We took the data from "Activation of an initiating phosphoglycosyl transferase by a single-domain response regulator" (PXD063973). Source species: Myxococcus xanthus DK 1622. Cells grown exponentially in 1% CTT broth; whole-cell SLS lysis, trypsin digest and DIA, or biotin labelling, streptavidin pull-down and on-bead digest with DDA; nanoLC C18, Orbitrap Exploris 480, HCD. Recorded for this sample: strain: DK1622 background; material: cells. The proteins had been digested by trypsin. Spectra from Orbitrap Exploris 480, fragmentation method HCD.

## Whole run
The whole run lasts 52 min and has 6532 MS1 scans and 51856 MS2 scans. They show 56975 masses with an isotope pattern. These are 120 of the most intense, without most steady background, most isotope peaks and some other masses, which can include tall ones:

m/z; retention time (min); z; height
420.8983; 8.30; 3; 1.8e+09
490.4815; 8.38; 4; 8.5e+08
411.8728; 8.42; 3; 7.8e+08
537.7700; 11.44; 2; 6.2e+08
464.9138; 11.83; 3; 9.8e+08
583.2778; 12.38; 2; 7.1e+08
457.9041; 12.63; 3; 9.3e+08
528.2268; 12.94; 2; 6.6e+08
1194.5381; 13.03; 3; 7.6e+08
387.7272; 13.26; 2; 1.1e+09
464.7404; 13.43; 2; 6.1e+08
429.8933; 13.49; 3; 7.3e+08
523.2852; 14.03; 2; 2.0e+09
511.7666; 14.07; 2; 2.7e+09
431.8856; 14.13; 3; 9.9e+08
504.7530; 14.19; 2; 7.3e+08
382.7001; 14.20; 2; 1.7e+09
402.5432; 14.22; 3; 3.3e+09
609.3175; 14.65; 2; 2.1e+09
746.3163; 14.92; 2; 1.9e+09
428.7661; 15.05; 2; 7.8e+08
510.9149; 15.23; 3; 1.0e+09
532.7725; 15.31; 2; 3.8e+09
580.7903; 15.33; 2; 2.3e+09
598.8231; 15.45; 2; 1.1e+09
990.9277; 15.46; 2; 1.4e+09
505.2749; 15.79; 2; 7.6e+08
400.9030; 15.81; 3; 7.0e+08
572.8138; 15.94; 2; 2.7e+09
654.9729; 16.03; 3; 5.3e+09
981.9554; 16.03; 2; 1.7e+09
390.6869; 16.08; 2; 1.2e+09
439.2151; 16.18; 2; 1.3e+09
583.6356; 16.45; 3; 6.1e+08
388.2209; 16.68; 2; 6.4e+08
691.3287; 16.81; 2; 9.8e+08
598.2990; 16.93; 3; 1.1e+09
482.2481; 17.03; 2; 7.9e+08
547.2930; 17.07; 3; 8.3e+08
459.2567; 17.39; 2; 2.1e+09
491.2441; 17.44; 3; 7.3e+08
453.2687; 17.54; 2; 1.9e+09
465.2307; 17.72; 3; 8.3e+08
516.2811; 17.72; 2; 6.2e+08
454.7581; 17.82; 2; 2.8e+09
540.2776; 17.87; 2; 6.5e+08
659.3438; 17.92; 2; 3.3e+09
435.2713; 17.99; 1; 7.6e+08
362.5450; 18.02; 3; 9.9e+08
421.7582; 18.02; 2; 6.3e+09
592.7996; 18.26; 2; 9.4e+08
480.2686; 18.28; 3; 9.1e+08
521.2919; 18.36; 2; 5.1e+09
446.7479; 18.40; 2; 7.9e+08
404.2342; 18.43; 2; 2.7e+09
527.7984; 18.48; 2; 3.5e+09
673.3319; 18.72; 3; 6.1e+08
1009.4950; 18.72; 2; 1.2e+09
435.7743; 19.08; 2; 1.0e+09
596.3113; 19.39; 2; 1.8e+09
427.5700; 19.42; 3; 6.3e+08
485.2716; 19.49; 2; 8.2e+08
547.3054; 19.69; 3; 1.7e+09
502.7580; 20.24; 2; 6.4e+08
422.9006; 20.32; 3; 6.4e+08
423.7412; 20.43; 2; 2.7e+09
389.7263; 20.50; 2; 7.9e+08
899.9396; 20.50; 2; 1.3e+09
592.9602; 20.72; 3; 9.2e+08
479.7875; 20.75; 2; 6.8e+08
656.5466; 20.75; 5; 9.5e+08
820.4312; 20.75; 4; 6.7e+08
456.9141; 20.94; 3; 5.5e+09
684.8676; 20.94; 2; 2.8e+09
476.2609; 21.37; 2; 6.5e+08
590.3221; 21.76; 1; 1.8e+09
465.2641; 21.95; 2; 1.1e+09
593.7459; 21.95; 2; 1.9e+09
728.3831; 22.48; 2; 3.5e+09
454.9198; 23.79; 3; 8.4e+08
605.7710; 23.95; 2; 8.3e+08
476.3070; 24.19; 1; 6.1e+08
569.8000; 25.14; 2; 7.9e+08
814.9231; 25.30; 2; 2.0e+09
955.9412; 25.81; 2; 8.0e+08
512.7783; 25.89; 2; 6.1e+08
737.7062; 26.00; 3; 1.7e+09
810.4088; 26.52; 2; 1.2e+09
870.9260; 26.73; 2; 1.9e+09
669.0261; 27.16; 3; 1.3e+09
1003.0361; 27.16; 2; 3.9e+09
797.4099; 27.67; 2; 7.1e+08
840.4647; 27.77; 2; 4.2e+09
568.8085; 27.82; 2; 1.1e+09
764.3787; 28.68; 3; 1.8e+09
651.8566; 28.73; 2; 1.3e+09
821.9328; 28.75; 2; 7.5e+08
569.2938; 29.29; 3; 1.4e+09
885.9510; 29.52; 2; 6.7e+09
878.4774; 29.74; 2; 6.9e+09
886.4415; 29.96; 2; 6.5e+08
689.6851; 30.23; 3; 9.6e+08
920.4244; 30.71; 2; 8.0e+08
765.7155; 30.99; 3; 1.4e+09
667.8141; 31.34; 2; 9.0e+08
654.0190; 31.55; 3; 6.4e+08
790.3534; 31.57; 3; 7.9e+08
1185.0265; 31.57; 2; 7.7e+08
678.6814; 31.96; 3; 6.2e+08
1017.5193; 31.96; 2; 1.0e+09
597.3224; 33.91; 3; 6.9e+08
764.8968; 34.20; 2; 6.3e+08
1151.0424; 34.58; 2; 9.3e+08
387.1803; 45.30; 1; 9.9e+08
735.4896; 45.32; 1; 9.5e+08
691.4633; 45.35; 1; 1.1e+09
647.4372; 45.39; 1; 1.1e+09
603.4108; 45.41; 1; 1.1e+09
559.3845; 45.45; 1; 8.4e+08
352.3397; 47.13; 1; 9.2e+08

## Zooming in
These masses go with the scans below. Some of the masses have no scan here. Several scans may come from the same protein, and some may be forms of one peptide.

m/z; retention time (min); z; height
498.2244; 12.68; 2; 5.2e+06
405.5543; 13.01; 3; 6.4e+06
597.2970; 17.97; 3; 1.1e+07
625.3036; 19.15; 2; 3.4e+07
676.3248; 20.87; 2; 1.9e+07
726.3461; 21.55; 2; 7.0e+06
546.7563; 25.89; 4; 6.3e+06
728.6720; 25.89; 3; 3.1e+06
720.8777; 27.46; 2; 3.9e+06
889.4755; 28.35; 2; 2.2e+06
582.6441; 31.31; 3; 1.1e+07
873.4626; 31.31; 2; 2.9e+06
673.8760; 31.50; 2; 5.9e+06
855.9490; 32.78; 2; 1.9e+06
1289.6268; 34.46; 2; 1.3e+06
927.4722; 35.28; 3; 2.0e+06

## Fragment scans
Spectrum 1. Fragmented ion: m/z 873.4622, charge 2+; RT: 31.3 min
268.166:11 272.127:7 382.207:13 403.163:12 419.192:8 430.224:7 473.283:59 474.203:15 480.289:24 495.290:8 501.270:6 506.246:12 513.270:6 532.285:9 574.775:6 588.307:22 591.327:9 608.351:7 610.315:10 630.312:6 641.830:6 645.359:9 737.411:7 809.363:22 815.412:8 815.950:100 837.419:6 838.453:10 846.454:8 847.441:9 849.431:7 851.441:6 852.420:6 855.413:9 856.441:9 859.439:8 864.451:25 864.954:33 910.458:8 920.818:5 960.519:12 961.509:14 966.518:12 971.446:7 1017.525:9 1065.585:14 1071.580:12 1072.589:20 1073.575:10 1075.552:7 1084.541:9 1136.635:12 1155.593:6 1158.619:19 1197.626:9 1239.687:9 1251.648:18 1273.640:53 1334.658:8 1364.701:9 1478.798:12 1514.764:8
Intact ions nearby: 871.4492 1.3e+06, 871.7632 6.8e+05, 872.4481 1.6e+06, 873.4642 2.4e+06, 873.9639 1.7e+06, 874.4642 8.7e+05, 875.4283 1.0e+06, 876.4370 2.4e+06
Best match: DVGFLLIERDDALGGR, secure
Labelled peaks: 272.13 b3 | 419.19 b4 | 430.22 y8++ | 473.28 y5 | 532.29 b5 | 588.31 y6 | 645.36 b6 | 815.95 y15++ | 859.44 y8 | 864.45 precursor-H2O++ | 864.95 precursor-NH3++ | 971.45 y9-NH3 | 1084.54 y10-NH3 | 1158.62 b10 | 1197.63 y11-NH3 | 1273.64 b11 | 1514.76 b14

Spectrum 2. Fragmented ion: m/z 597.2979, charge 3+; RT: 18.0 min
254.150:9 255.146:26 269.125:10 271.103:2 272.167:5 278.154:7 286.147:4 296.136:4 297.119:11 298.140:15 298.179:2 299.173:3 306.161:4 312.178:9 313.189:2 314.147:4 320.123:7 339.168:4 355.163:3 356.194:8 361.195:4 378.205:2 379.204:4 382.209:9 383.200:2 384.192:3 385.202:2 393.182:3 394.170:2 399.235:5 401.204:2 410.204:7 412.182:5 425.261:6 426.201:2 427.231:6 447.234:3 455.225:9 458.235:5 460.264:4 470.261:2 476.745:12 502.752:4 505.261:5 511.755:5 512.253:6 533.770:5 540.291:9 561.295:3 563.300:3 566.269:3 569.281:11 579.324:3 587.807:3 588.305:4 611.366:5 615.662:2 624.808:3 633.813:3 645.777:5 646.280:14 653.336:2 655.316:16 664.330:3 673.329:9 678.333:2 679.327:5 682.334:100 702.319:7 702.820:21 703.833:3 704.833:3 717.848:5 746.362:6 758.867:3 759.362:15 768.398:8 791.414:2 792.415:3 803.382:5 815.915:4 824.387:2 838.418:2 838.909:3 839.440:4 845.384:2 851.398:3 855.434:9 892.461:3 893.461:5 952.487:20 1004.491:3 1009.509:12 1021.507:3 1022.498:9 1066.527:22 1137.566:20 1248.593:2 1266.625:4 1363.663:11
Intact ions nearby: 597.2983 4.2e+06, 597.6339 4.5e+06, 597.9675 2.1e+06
Best match: LANGAPEAGGPSLDDIHR, secure
Labelled peaks: 298.14 internal-APE | 298.18 internal-PSL | 299.17 b3 | 312.18 y2 | 314.15 internal-ANGA | 339.17 b4-NH3 | 355.16 internal-GAPE | 356.19 b4 | 399.24 a5 | 410.20 b5-NH3 | 412.18 internal-PEAGG | 425.26 y3 | 427.23 b5 | 476.75 y8++ | 505.26 y9++ | 533.77 y10++ | 540.29 y4 | 569.28 y11++ | 624.81 y12-H2O++ | 633.81 y12++ | 653.34 b7 | 655.32 y5 | 673.33 y13-H2O++ | 682.33 y13++ | 717.85 y14++ | 746.36 y15++ | 768.40 y6 | 803.38 y16++ | 838.42 b10 | 838.91 y17++ | 855.43 y7 | 952.49 y8 | 1004.49 b12-H2O | 1009.51 y9 | 1022.50 b12 | 1066.53 y10 | 1137.57 y11 | 1248.59 y12-H2O | 1266.63 y12 | 1363.66 y13

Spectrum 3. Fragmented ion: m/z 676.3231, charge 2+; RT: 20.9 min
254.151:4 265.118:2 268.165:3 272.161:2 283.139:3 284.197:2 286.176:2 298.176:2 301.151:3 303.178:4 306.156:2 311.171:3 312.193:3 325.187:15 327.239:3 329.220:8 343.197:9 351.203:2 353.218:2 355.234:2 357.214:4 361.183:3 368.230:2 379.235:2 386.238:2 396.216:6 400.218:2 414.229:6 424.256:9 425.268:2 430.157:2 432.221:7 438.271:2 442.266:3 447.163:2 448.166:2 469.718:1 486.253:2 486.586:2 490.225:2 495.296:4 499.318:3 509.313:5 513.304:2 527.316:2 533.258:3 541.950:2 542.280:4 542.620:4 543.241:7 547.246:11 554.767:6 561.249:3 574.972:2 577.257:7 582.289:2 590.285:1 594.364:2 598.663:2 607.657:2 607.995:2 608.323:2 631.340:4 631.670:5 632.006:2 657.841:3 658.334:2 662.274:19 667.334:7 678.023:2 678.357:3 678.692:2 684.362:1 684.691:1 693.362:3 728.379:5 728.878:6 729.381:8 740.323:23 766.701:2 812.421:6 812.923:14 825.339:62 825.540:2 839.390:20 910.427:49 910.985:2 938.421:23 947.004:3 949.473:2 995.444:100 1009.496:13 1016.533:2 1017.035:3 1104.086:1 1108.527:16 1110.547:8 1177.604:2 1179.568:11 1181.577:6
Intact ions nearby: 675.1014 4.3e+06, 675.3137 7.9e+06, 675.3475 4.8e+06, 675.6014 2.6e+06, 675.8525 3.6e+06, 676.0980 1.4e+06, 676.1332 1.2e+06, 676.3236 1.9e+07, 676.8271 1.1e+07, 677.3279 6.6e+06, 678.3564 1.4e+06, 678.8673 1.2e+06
Best match: ATALGLYDDEAGR, probable
Labelled peaks: 268.17 internal-TAL-H2O | 284.20 internal-LGL | 286.18 internal-TAL | 303.18 y3 | 329.22 a4 | 343.20 internal-TALG | 355.23 internal-ALGL | 357.21 b4 | 432.22 y4 | 469.72 y8++ | 509.31 b6-H2O | 527.32 b6 | 547.25 y5 | 554.77 y10++ | 590.29 y11++ | 662.27 y6 | 825.34 y7 | 938.42 y8 | 995.44 y9 | 1108.53 y10 | 1179.57 y11

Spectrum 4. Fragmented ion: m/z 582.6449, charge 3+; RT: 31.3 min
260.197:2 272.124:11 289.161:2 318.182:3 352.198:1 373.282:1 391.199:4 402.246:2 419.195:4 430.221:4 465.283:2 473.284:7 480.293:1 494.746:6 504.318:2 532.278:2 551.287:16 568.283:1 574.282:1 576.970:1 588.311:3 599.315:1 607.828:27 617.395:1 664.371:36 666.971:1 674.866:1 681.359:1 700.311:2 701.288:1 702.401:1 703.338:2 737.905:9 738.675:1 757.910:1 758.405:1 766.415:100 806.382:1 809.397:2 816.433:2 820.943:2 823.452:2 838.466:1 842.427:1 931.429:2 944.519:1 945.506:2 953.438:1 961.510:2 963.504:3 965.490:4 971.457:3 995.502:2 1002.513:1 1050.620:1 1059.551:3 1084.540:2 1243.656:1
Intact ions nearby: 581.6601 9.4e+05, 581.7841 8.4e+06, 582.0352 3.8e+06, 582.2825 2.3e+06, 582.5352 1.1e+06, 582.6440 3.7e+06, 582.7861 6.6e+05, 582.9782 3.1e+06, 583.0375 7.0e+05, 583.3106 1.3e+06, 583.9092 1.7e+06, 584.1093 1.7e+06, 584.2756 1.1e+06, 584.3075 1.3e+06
Same neutral mass as scan 1, in a different charge state and at about the same time. Shared peaks include scan 1's b3, b4, b5, y5, y6 and y8++.
Best match: DVGFLLIERDDALGGR, secure
Labelled peaks: 272.12 b3 | 289.16 y3 | 318.18 internal-GFL | 391.20 a4 | 402.25 y4 | 419.20 b4 | 430.22 y8++ | 473.28 y5 | 494.75 y9++ | 532.28 b5 | 551.29 y10++ | 576.97 precursor-NH3+++ | 588.31 y6 | 599.32 y11-NH3++ | 607.83 y11++ | 664.37 y12++ | 703.34 y7 | 737.91 y13++ | 766.42 y14++ | 971.46 y9-NH3 | 1084.54 y10-NH3

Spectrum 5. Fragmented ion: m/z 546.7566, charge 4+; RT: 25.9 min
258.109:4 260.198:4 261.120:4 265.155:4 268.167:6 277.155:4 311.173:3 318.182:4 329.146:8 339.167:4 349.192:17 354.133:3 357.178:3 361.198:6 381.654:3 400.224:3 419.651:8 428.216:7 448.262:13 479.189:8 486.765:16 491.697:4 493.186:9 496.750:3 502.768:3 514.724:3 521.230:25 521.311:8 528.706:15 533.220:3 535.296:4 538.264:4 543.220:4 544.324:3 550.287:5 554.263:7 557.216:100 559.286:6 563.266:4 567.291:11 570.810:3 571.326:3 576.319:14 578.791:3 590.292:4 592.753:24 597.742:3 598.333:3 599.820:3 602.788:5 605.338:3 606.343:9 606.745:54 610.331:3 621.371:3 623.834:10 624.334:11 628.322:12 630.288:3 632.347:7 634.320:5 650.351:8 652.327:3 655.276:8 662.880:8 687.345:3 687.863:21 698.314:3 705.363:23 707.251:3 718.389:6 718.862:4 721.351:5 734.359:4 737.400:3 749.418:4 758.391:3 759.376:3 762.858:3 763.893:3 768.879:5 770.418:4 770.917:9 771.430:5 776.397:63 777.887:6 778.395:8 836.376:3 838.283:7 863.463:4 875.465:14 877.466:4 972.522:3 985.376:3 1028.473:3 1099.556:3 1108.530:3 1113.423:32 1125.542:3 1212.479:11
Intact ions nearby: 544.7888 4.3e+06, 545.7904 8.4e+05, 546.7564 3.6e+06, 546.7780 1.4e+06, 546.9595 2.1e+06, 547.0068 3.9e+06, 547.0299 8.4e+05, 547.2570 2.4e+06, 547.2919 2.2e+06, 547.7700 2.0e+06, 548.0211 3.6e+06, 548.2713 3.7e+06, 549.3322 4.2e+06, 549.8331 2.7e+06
Best match: GMDHHEMFAGVPVAEQVMAK, secure
Labelled peaks: 258.11 internal-EQ | 268.17 internal-PVA | 329.15 internal-AEQ | 339.17 internal-EQV-H2O | 349.19 y3 | 354.13 b6++ | 357.18 internal-EQV | 419.65 b7++ | 428.22 internal-VAEQ | 448.26 y4 | 486.77 y9++ | 493.19 b8++ | 528.71 b9++ | 557.22 b10++ | 559.29 y5-NH3 | 576.32 y5 | 597.74 b11-H2O++ | 606.75 b11++ | 624.33 internal-PVAEQV | 655.28 b12++ | 687.35 y6-H2O | 705.36 y6 | 707.25 b6 | 758.39 y7-H2O | 759.38 y7-NH3 | 776.40 y7 | 838.28 b7 | 875.47 y8 | 972.52 y9 | 985.38 b8 | 1113.42 b10 | 1212.48 b11
Probably co-isolated: ELEHFKEPDPVNVEFNLK [z=4] - 260.20 y2 | 521.31 y4 | 650.35 y5 | 749.42 y6 | 863.46 y7

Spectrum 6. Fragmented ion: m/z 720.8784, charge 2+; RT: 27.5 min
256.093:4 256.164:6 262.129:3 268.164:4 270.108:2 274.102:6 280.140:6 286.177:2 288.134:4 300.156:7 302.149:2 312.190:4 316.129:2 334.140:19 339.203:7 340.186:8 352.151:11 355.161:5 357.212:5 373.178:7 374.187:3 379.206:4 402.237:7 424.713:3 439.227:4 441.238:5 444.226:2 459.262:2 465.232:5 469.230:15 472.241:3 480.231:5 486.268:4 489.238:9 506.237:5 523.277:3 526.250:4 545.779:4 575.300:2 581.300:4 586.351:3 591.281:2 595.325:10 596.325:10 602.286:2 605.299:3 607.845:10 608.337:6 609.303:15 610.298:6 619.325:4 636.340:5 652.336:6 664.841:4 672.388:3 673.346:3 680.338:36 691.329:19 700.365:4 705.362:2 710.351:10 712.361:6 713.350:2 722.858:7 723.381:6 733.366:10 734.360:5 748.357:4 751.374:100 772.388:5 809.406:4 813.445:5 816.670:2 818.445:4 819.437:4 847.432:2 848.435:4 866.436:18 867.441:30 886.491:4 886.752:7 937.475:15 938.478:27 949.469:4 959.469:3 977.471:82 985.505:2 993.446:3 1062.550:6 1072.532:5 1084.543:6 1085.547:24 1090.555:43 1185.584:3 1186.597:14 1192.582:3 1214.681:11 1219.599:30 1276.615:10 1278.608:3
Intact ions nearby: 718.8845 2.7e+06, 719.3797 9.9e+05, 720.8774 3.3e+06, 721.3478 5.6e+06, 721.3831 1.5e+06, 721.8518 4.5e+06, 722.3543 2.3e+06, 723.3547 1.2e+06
Best match: AALTFAGVDGVTYR, probable
Labelled peaks: 256.16 b3 | 339.20 b4-H2O | 357.21 b4 | 424.71 y8-H2O++ | 439.23 y3 | 486.27 b5-H2O | 595.33 y5 | 710.35 y6 | 712.36 precursor-NH3++ | 809.41 y7 | 848.44 y8-H2O | 866.44 y8 | 937.48 y9 | 1084.54 y10 | 1085.55 b12-H2O | 1185.58 y11

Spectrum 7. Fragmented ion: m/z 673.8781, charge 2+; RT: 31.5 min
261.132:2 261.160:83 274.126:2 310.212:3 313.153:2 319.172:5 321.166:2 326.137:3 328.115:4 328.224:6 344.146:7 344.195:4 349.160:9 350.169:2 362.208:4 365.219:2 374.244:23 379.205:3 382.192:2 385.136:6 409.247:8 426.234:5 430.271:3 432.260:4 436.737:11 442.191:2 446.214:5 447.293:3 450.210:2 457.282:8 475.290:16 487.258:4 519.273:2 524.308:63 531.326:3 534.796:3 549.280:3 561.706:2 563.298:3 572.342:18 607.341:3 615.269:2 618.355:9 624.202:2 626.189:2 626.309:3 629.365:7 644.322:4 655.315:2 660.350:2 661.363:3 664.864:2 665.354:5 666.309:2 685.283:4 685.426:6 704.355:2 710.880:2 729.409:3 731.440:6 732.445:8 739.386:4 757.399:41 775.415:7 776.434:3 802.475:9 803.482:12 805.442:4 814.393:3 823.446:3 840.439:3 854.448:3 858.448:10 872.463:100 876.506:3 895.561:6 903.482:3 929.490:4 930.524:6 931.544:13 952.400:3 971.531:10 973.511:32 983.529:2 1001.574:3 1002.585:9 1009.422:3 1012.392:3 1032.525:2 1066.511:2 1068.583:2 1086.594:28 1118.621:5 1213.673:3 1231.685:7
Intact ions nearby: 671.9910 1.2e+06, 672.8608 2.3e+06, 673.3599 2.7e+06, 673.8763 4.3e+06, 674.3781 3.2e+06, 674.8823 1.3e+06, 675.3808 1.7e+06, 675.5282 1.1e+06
Best match: FLLTPGGHPPTLP, secure
Labelled peaks: 261.16 b2 | 310.21 internal-LLT-H2O | 313.15 internal-TPGG | 328.22 internal-LLT | 349.16 internal-PGGH | 374.24 b3 | 379.21 y8-H2O++ | 409.25 y4-H2O | 436.74 y9++ | 446.21 internal-PGGHP | 447.29 a4 | 457.28 b4-H2O | 475.29 b4 | 487.26 y10++ | 524.31 y5 | 534.80 y11-H2O++ | 572.34 b5 | 607.34 b12-H2O++ | 629.37 b6 | 661.36 y6 | 757.40 y8-H2O | 775.42 y8 | 805.44 b8-H2O | 823.45 b8 | 854.45 y9-H2O | 872.46 y9 | 973.51 y10 | 1068.58 y11-H2O | 1086.59 y11 | 1213.67 b12-H2O | 1231.69 b12

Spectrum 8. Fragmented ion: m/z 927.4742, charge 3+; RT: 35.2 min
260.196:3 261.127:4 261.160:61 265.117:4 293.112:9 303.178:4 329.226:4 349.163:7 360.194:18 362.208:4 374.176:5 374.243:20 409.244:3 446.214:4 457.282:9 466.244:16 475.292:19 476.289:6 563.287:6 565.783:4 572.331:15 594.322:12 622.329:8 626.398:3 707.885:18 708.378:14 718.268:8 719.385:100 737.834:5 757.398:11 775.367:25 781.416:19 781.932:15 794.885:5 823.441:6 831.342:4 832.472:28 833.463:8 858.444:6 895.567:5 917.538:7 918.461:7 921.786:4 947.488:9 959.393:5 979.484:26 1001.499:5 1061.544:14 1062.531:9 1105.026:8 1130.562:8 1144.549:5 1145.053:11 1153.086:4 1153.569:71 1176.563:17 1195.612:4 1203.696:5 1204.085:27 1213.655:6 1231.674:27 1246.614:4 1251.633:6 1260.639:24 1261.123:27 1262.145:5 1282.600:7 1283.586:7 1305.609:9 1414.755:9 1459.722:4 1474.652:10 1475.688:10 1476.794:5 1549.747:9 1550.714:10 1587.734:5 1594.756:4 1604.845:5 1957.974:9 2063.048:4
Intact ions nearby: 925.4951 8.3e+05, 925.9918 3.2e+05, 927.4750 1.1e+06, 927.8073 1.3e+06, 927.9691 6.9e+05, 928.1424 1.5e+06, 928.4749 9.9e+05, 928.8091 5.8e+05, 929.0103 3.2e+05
Relative to scan 7, the neutral mass is about 1433.66 Da heavier. Shared peaks include that scan's b2, b3, b4, b8 and b12. Shifted by that mass, divided by the ion's charge: scan 7's y5 to 1957.97 (y18 here), y9++ to 1153.57 (y22++ here), y10++ to 1204.09 (y23++ here).
Best match: FLLTPGGHPPTLPFEN[Deamidated]NDLPGVYAGR, favoured; alternatively FLLTPGGHPPTLPFENN[Deamidated]DLPGVYAGR, outside chance
Labelled peaks under the best match: 261.16 b2 | 303.18 y3 | 349.16 internal-PGGH | 360.19 y7++ | 374.24 b3 | 409.24 internal-PPTL | 446.21 internal-PGGHP | 457.28 b4-H2O | 466.24 y4 | 475.29 b4 | 622.33 y6 | 718.27 internal-PFEN[Deamidated]ND | 719.39 y7 | 775.37 y14++ | 823.44 b8 | 832.47 y8 | 921.79 precursor-NH3+++ | 947.49 y9 | 979.48 y18++ | 1061.54 y10 | 1105.03 y21++ | 1144.55 y22-H2O++ | 1145.05 y22-NH3++ | 1153.57 y22++ | 1176.56 y11 | 1203.70 a12 | 1204.09 y23++ | 1213.66 b12-H2O | 1231.67 b12 | 1251.63 y24-H2O++ | 1260.64 y24++ | 1305.61 y12 | 1549.75 y14 | 1604.85 b15 | 1957.97 y18

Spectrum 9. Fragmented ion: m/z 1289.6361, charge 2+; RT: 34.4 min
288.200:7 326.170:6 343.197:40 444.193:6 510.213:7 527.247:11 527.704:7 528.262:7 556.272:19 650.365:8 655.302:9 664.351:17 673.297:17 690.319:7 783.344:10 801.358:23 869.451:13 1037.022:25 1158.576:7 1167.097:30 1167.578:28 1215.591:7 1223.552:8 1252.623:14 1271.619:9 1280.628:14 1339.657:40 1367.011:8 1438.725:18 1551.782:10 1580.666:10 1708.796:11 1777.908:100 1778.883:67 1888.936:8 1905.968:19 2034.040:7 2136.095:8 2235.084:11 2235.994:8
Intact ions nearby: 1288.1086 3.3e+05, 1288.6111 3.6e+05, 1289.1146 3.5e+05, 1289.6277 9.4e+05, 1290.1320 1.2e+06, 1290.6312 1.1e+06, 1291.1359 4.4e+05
Best match: MNPTTQQPELVSSDASEISQFLR, probable
Labelled peaks: 444.19 b4 | 556.27 internal-PTTQQ | 650.37 y5 | 673.30 b6 | 783.34 b7-H2O | 801.36 b7 | 1158.58 y21-NH3++ | 1167.10 y21++ | 1215.59 y22-NH3++ | 1252.62 y11 | 1280.63 precursor-H2O++ | 1339.66 y12 | 1438.73 y13 | 1777.91 y16 | 1888.94 y17-NH3 | 1905.97 y17 | 2034.04 y18

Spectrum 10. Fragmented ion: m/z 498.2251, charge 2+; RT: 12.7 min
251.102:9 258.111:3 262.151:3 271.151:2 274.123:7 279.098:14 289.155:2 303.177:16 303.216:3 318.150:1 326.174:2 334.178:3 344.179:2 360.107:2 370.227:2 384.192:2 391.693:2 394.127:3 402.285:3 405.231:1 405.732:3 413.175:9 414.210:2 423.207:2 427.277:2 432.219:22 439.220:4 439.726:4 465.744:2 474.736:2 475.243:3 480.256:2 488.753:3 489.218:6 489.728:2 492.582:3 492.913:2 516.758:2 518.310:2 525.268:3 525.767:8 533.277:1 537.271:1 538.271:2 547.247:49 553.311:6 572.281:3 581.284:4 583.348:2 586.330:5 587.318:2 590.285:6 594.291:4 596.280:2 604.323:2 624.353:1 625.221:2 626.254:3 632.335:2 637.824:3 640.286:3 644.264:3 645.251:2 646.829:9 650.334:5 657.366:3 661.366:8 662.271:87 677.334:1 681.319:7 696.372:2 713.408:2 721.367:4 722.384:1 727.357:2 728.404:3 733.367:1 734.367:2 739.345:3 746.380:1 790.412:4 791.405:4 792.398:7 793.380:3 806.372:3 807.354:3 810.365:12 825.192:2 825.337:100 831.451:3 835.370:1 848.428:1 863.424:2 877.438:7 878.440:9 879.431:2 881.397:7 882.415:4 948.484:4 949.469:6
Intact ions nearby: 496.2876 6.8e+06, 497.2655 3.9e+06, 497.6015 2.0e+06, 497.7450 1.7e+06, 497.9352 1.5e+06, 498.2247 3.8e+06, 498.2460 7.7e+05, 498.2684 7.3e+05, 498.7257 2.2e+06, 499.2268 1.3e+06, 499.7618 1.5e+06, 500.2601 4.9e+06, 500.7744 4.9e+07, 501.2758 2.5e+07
Relative to scan 3, the neutral mass is about 356.20 Da lighter. The peaks in common include scan 3's y3, y4, y5, y6 and y7.
Best match: GLYDDEAGR, secure
Labelled peaks: 251.10 internal-YD-CO | 258.11 internal-EAG | 274.12 y5++ | 279.10 internal-YD | 303.18 y3 | 334.18 b3 | 360.11 internal-DDE | 394.13 internal-YDD | 413.18 y7++ | 414.21 y4-H2O | 432.22 y4 | 489.22 precursor-H2O++ | 547.25 y5 | 644.26 y6-H2O | 645.25 y6-NH3 | 662.27 y6 | 825.34 y7

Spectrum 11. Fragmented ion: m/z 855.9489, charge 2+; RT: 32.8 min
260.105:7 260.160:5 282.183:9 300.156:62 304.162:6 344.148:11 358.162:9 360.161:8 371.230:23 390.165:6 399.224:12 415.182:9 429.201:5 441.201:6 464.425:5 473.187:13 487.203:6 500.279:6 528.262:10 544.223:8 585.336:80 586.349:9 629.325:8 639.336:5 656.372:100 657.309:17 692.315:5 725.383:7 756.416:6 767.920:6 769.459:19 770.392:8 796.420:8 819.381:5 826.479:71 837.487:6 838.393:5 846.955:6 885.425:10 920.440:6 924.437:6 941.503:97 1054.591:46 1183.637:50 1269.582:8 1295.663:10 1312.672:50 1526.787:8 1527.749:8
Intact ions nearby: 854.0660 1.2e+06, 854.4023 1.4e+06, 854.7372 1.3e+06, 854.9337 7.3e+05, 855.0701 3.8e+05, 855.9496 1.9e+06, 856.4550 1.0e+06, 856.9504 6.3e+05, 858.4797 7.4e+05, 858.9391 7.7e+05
Best match: ALDVEELDGIAPALER, secure
Labelled peaks: 282.18 internal-IAP | 300.16 b3 | 304.16 y2 | 344.15 internal-DVE | 358.16 internal-VEE | 371.23 a4 | 399.22 b4 | 415.18 internal-ELDG | 473.19 internal-DVEE | 487.20 internal-EELD | 528.26 b5 | 585.34 y5 | 656.37 y6 | 657.31 b6 | 769.46 y7 | 770.39 b7 | 826.48 y8 | 846.96 precursor-H2O++ | 885.43 b8 | 924.44 b9-H2O | 941.50 y9 | 1054.59 y10 | 1183.64 y11 | 1295.66 y12-NH3 | 1312.67 y12 | 1526.79 y14

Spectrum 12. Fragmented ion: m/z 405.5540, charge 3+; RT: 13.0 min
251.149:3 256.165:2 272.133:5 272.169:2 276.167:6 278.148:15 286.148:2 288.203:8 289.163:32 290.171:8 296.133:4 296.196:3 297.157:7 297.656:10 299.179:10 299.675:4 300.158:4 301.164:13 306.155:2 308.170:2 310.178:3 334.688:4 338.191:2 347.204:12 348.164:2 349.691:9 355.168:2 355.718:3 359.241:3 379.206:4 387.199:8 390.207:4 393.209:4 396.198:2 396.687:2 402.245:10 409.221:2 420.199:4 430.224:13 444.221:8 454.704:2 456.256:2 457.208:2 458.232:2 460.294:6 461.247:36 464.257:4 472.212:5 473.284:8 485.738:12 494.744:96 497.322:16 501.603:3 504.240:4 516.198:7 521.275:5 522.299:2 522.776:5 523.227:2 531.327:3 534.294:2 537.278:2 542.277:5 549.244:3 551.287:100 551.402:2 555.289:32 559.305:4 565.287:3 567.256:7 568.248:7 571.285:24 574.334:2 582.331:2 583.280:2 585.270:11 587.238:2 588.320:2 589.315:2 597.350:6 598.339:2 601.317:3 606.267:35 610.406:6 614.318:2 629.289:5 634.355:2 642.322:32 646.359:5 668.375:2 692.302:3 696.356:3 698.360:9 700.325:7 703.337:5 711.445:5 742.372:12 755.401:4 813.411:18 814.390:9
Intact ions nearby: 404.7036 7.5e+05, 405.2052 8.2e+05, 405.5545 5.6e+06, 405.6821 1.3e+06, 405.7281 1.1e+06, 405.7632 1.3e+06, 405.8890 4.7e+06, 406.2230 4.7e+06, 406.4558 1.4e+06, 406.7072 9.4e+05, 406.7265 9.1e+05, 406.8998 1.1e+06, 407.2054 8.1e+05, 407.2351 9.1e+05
Compared with scan 1, the neutral mass is about 531.27 Da lighter. Shared peaks include scan 1's y5 and y8++. Shifted by that mass: that scan's b11 to 742.37 (b6 here).
Best match: LIERDDALGGR, secure
Labelled peaks: 272.13 y3-NH3 | 286.15 y6-NH3++ | 289.16 y3 | 300.16 internal-DAL | 402.25 y4 | 430.22 y8++ | 456.26 y5-NH3 | 473.28 y5 | 485.74 y9-H2O++ | 494.74 y9++ | 542.28 y10-H2O++ | 551.29 y10++ | 571.29 y6-NH3 | 703.34 y7 | 742.37 b6 | 813.41 b7

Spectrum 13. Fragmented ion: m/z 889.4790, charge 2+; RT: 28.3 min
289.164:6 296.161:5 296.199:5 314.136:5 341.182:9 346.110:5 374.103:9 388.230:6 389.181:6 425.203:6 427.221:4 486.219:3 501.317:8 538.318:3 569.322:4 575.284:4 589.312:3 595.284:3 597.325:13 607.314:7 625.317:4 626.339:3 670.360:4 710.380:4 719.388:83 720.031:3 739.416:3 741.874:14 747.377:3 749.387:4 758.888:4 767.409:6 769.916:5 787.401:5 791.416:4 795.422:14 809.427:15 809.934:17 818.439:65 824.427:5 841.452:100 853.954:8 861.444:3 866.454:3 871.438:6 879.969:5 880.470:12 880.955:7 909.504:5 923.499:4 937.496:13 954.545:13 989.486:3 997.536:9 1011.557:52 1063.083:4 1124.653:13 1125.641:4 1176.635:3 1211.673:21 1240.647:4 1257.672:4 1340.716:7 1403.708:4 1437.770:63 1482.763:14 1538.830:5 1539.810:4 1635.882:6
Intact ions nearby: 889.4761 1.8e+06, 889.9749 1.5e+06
Best match: AAPTPESLGLPQDIVNR, secure
Labelled peaks: 289.16 y2 | 296.16 internal-PTP | 314.14 internal-PES | 341.18 b4 | 388.23 y3 | 425.20 internal-PTPE | 427.22 internal-PESL | 501.32 y4 | 597.33 y11-H2O++ | 625.32 internal-PTPESL | 710.38 y13-H2O++ | 719.39 y13++ | 749.39 b8-H2O | 769.92 y14++ | 809.43 y15-H2O++ | 809.93 y15-NH3++ | 818.44 y15++ | 824.43 b9 | 841.45 y7 | 853.95 y16++ | 880.47 precursor-H2O++ | 880.96 precursor-NH3++ | 909.50 a10 | 937.50 b10 | 954.55 y8 | 1011.56 y9 | 1124.65 y10 | 1211.67 y11 | 1340.72 y12 | 1437.77 y13 | 1538.83 y14 | 1635.88 y15

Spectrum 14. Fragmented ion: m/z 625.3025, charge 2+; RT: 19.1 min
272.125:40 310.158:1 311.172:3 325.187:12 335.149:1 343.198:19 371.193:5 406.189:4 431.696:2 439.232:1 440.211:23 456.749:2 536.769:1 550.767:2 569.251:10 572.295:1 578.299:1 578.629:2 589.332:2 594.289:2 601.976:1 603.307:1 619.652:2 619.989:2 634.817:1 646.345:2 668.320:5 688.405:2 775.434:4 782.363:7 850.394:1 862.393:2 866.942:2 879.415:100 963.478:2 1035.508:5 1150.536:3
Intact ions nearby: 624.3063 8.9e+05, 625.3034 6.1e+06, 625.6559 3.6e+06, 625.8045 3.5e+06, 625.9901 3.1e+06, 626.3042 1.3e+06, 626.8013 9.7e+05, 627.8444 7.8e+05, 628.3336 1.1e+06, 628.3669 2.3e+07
Best match: VDGVPNVYAC[Carbamidomethyl]R, secure
Labelled peaks: 272.13 b3 | 311.17 internal-VPN | 335.15 y2 | 343.20 a4 | 371.19 b4 | 406.19 y3 | 431.70 y7-NH3++ | 440.21 y7++ | 569.25 y4 | 668.32 y5 | 782.36 y6 | 862.39 y7-NH3 | 879.42 y7 | 1035.51 y9 | 1150.54 y10

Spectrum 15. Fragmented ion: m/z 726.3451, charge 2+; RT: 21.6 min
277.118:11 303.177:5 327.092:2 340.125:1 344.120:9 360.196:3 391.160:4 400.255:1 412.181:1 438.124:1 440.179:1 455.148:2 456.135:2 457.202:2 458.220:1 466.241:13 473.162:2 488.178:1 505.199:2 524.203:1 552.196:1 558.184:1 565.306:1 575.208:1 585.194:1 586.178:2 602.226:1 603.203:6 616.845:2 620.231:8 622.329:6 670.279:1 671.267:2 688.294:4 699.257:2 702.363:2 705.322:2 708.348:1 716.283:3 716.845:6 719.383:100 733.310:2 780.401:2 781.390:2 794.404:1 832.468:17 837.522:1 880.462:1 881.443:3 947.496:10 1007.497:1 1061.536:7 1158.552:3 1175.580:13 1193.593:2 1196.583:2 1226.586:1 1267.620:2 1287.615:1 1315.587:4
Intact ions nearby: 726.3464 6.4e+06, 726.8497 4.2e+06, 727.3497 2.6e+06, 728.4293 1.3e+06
Best match: FENNDLPGVYAGR, probable
Labelled peaks: 277.12 b2 | 303.18 y3 | 344.12 internal-NND | 360.20 y7++ | 391.16 b3 | 457.20 internal-NNDL | 466.24 y4 | 473.16 internal-ENND | 488.18 b4-NH3 | 505.20 b4 | 565.31 y5 | 602.23 b5-H2O | 603.20 b5-NH3 | 620.23 b5 | 622.33 y6 | 702.36 y7-NH3 | 705.32 a6 | 716.28 b6-NH3 | 719.38 y7 | 733.31 b6 | 832.47 y8 | 947.50 y9 | 1061.54 y10 | 1158.55 y11-NH3 | 1175.58 y11

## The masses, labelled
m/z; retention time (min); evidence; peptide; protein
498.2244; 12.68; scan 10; GLYDDEAGR; Pyridine nucleotide-disulphide oxidoreductase (Q1D5D1)
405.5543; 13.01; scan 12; LIERDDALGGR; Pyridine nucleotide-disulphide oxidoreductase (Q1D5D1)
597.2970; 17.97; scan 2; LANGAPEAGGPSLDDIHR; Pyridine nucleotide-disulphide oxidoreductase (Q1D5D1)
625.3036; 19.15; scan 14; VDGVPNVYAC[Carbamidomethyl]R; Pyridine nucleotide-disulphide oxidoreductase (Q1D5D1)
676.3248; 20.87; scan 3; ATALGLYDDEAGR; Pyridine nucleotide-disulphide oxidoreductase (Q1D5D1)
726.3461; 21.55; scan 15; FENNDLPGVYAGR; Pyridine nucleotide-disulphide oxidoreductase (Q1D5D1)
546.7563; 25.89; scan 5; GMDHHEMFAGVPVAEQVMAK; Pyridine nucleotide-disulphide oxidoreductase (Q1D5D1)
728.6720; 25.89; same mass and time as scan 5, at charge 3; GMDHHEMFAGVPVAEQVMAK; Pyridine nucleotide-disulphide oxidoreductase (Q1D5D1)
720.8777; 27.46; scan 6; AALTFAGVDGVTYR; Chromosome segregation protein SMC (Q1D6I0)
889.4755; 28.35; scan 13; AAPTPESLGLPQDIVNR; Chromosome segregation protein SMC (Q1D6I0)
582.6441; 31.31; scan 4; DVGFLLIERDDALGGR; Pyridine nucleotide-disulphide oxidoreductase (Q1D5D1)
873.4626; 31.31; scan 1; DVGFLLIERDDALGGR; Pyridine nucleotide-disulphide oxidoreductase (Q1D5D1)
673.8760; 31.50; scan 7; FLLTPGGHPPTLP; Pyridine nucleotide-disulphide oxidoreductase (Q1D5D1)
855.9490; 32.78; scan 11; ALDVEELDGIAPALER; Chromosome segregation protein SMC (Q1D6I0)
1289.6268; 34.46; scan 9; MNPTTQQPELVSSDASEISQFLR; Chromosome segregation protein SMC (Q1D6I0)
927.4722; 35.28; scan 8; FLLTPGGHPPTLPFEN[Deamidated]NDLPGVYAGR (site uncertain); Pyridine nucleotide-disulphide oxidoreductase (Q1D5D1)

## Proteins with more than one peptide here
- Scans 1, 2, 3, 4, 5, 7, 8, 10, 12, 14 and 15: 10 peptides of Pyridine nucleotide-disulphide oxidoreductase (MXAN_3962, Q1D5D1). These scans cover residues 87-97, 130-149, 198-231, 241-253 and 275-300 of its 466 residues.
- Scans 6, 9, 11 and 13: 4 peptides of Chromosome segregation protein SMC (MXAN_3550, Q1D6I0). These scans cover residues 68-81, 95-117, 237-253 and 382-397 of its 633 residues.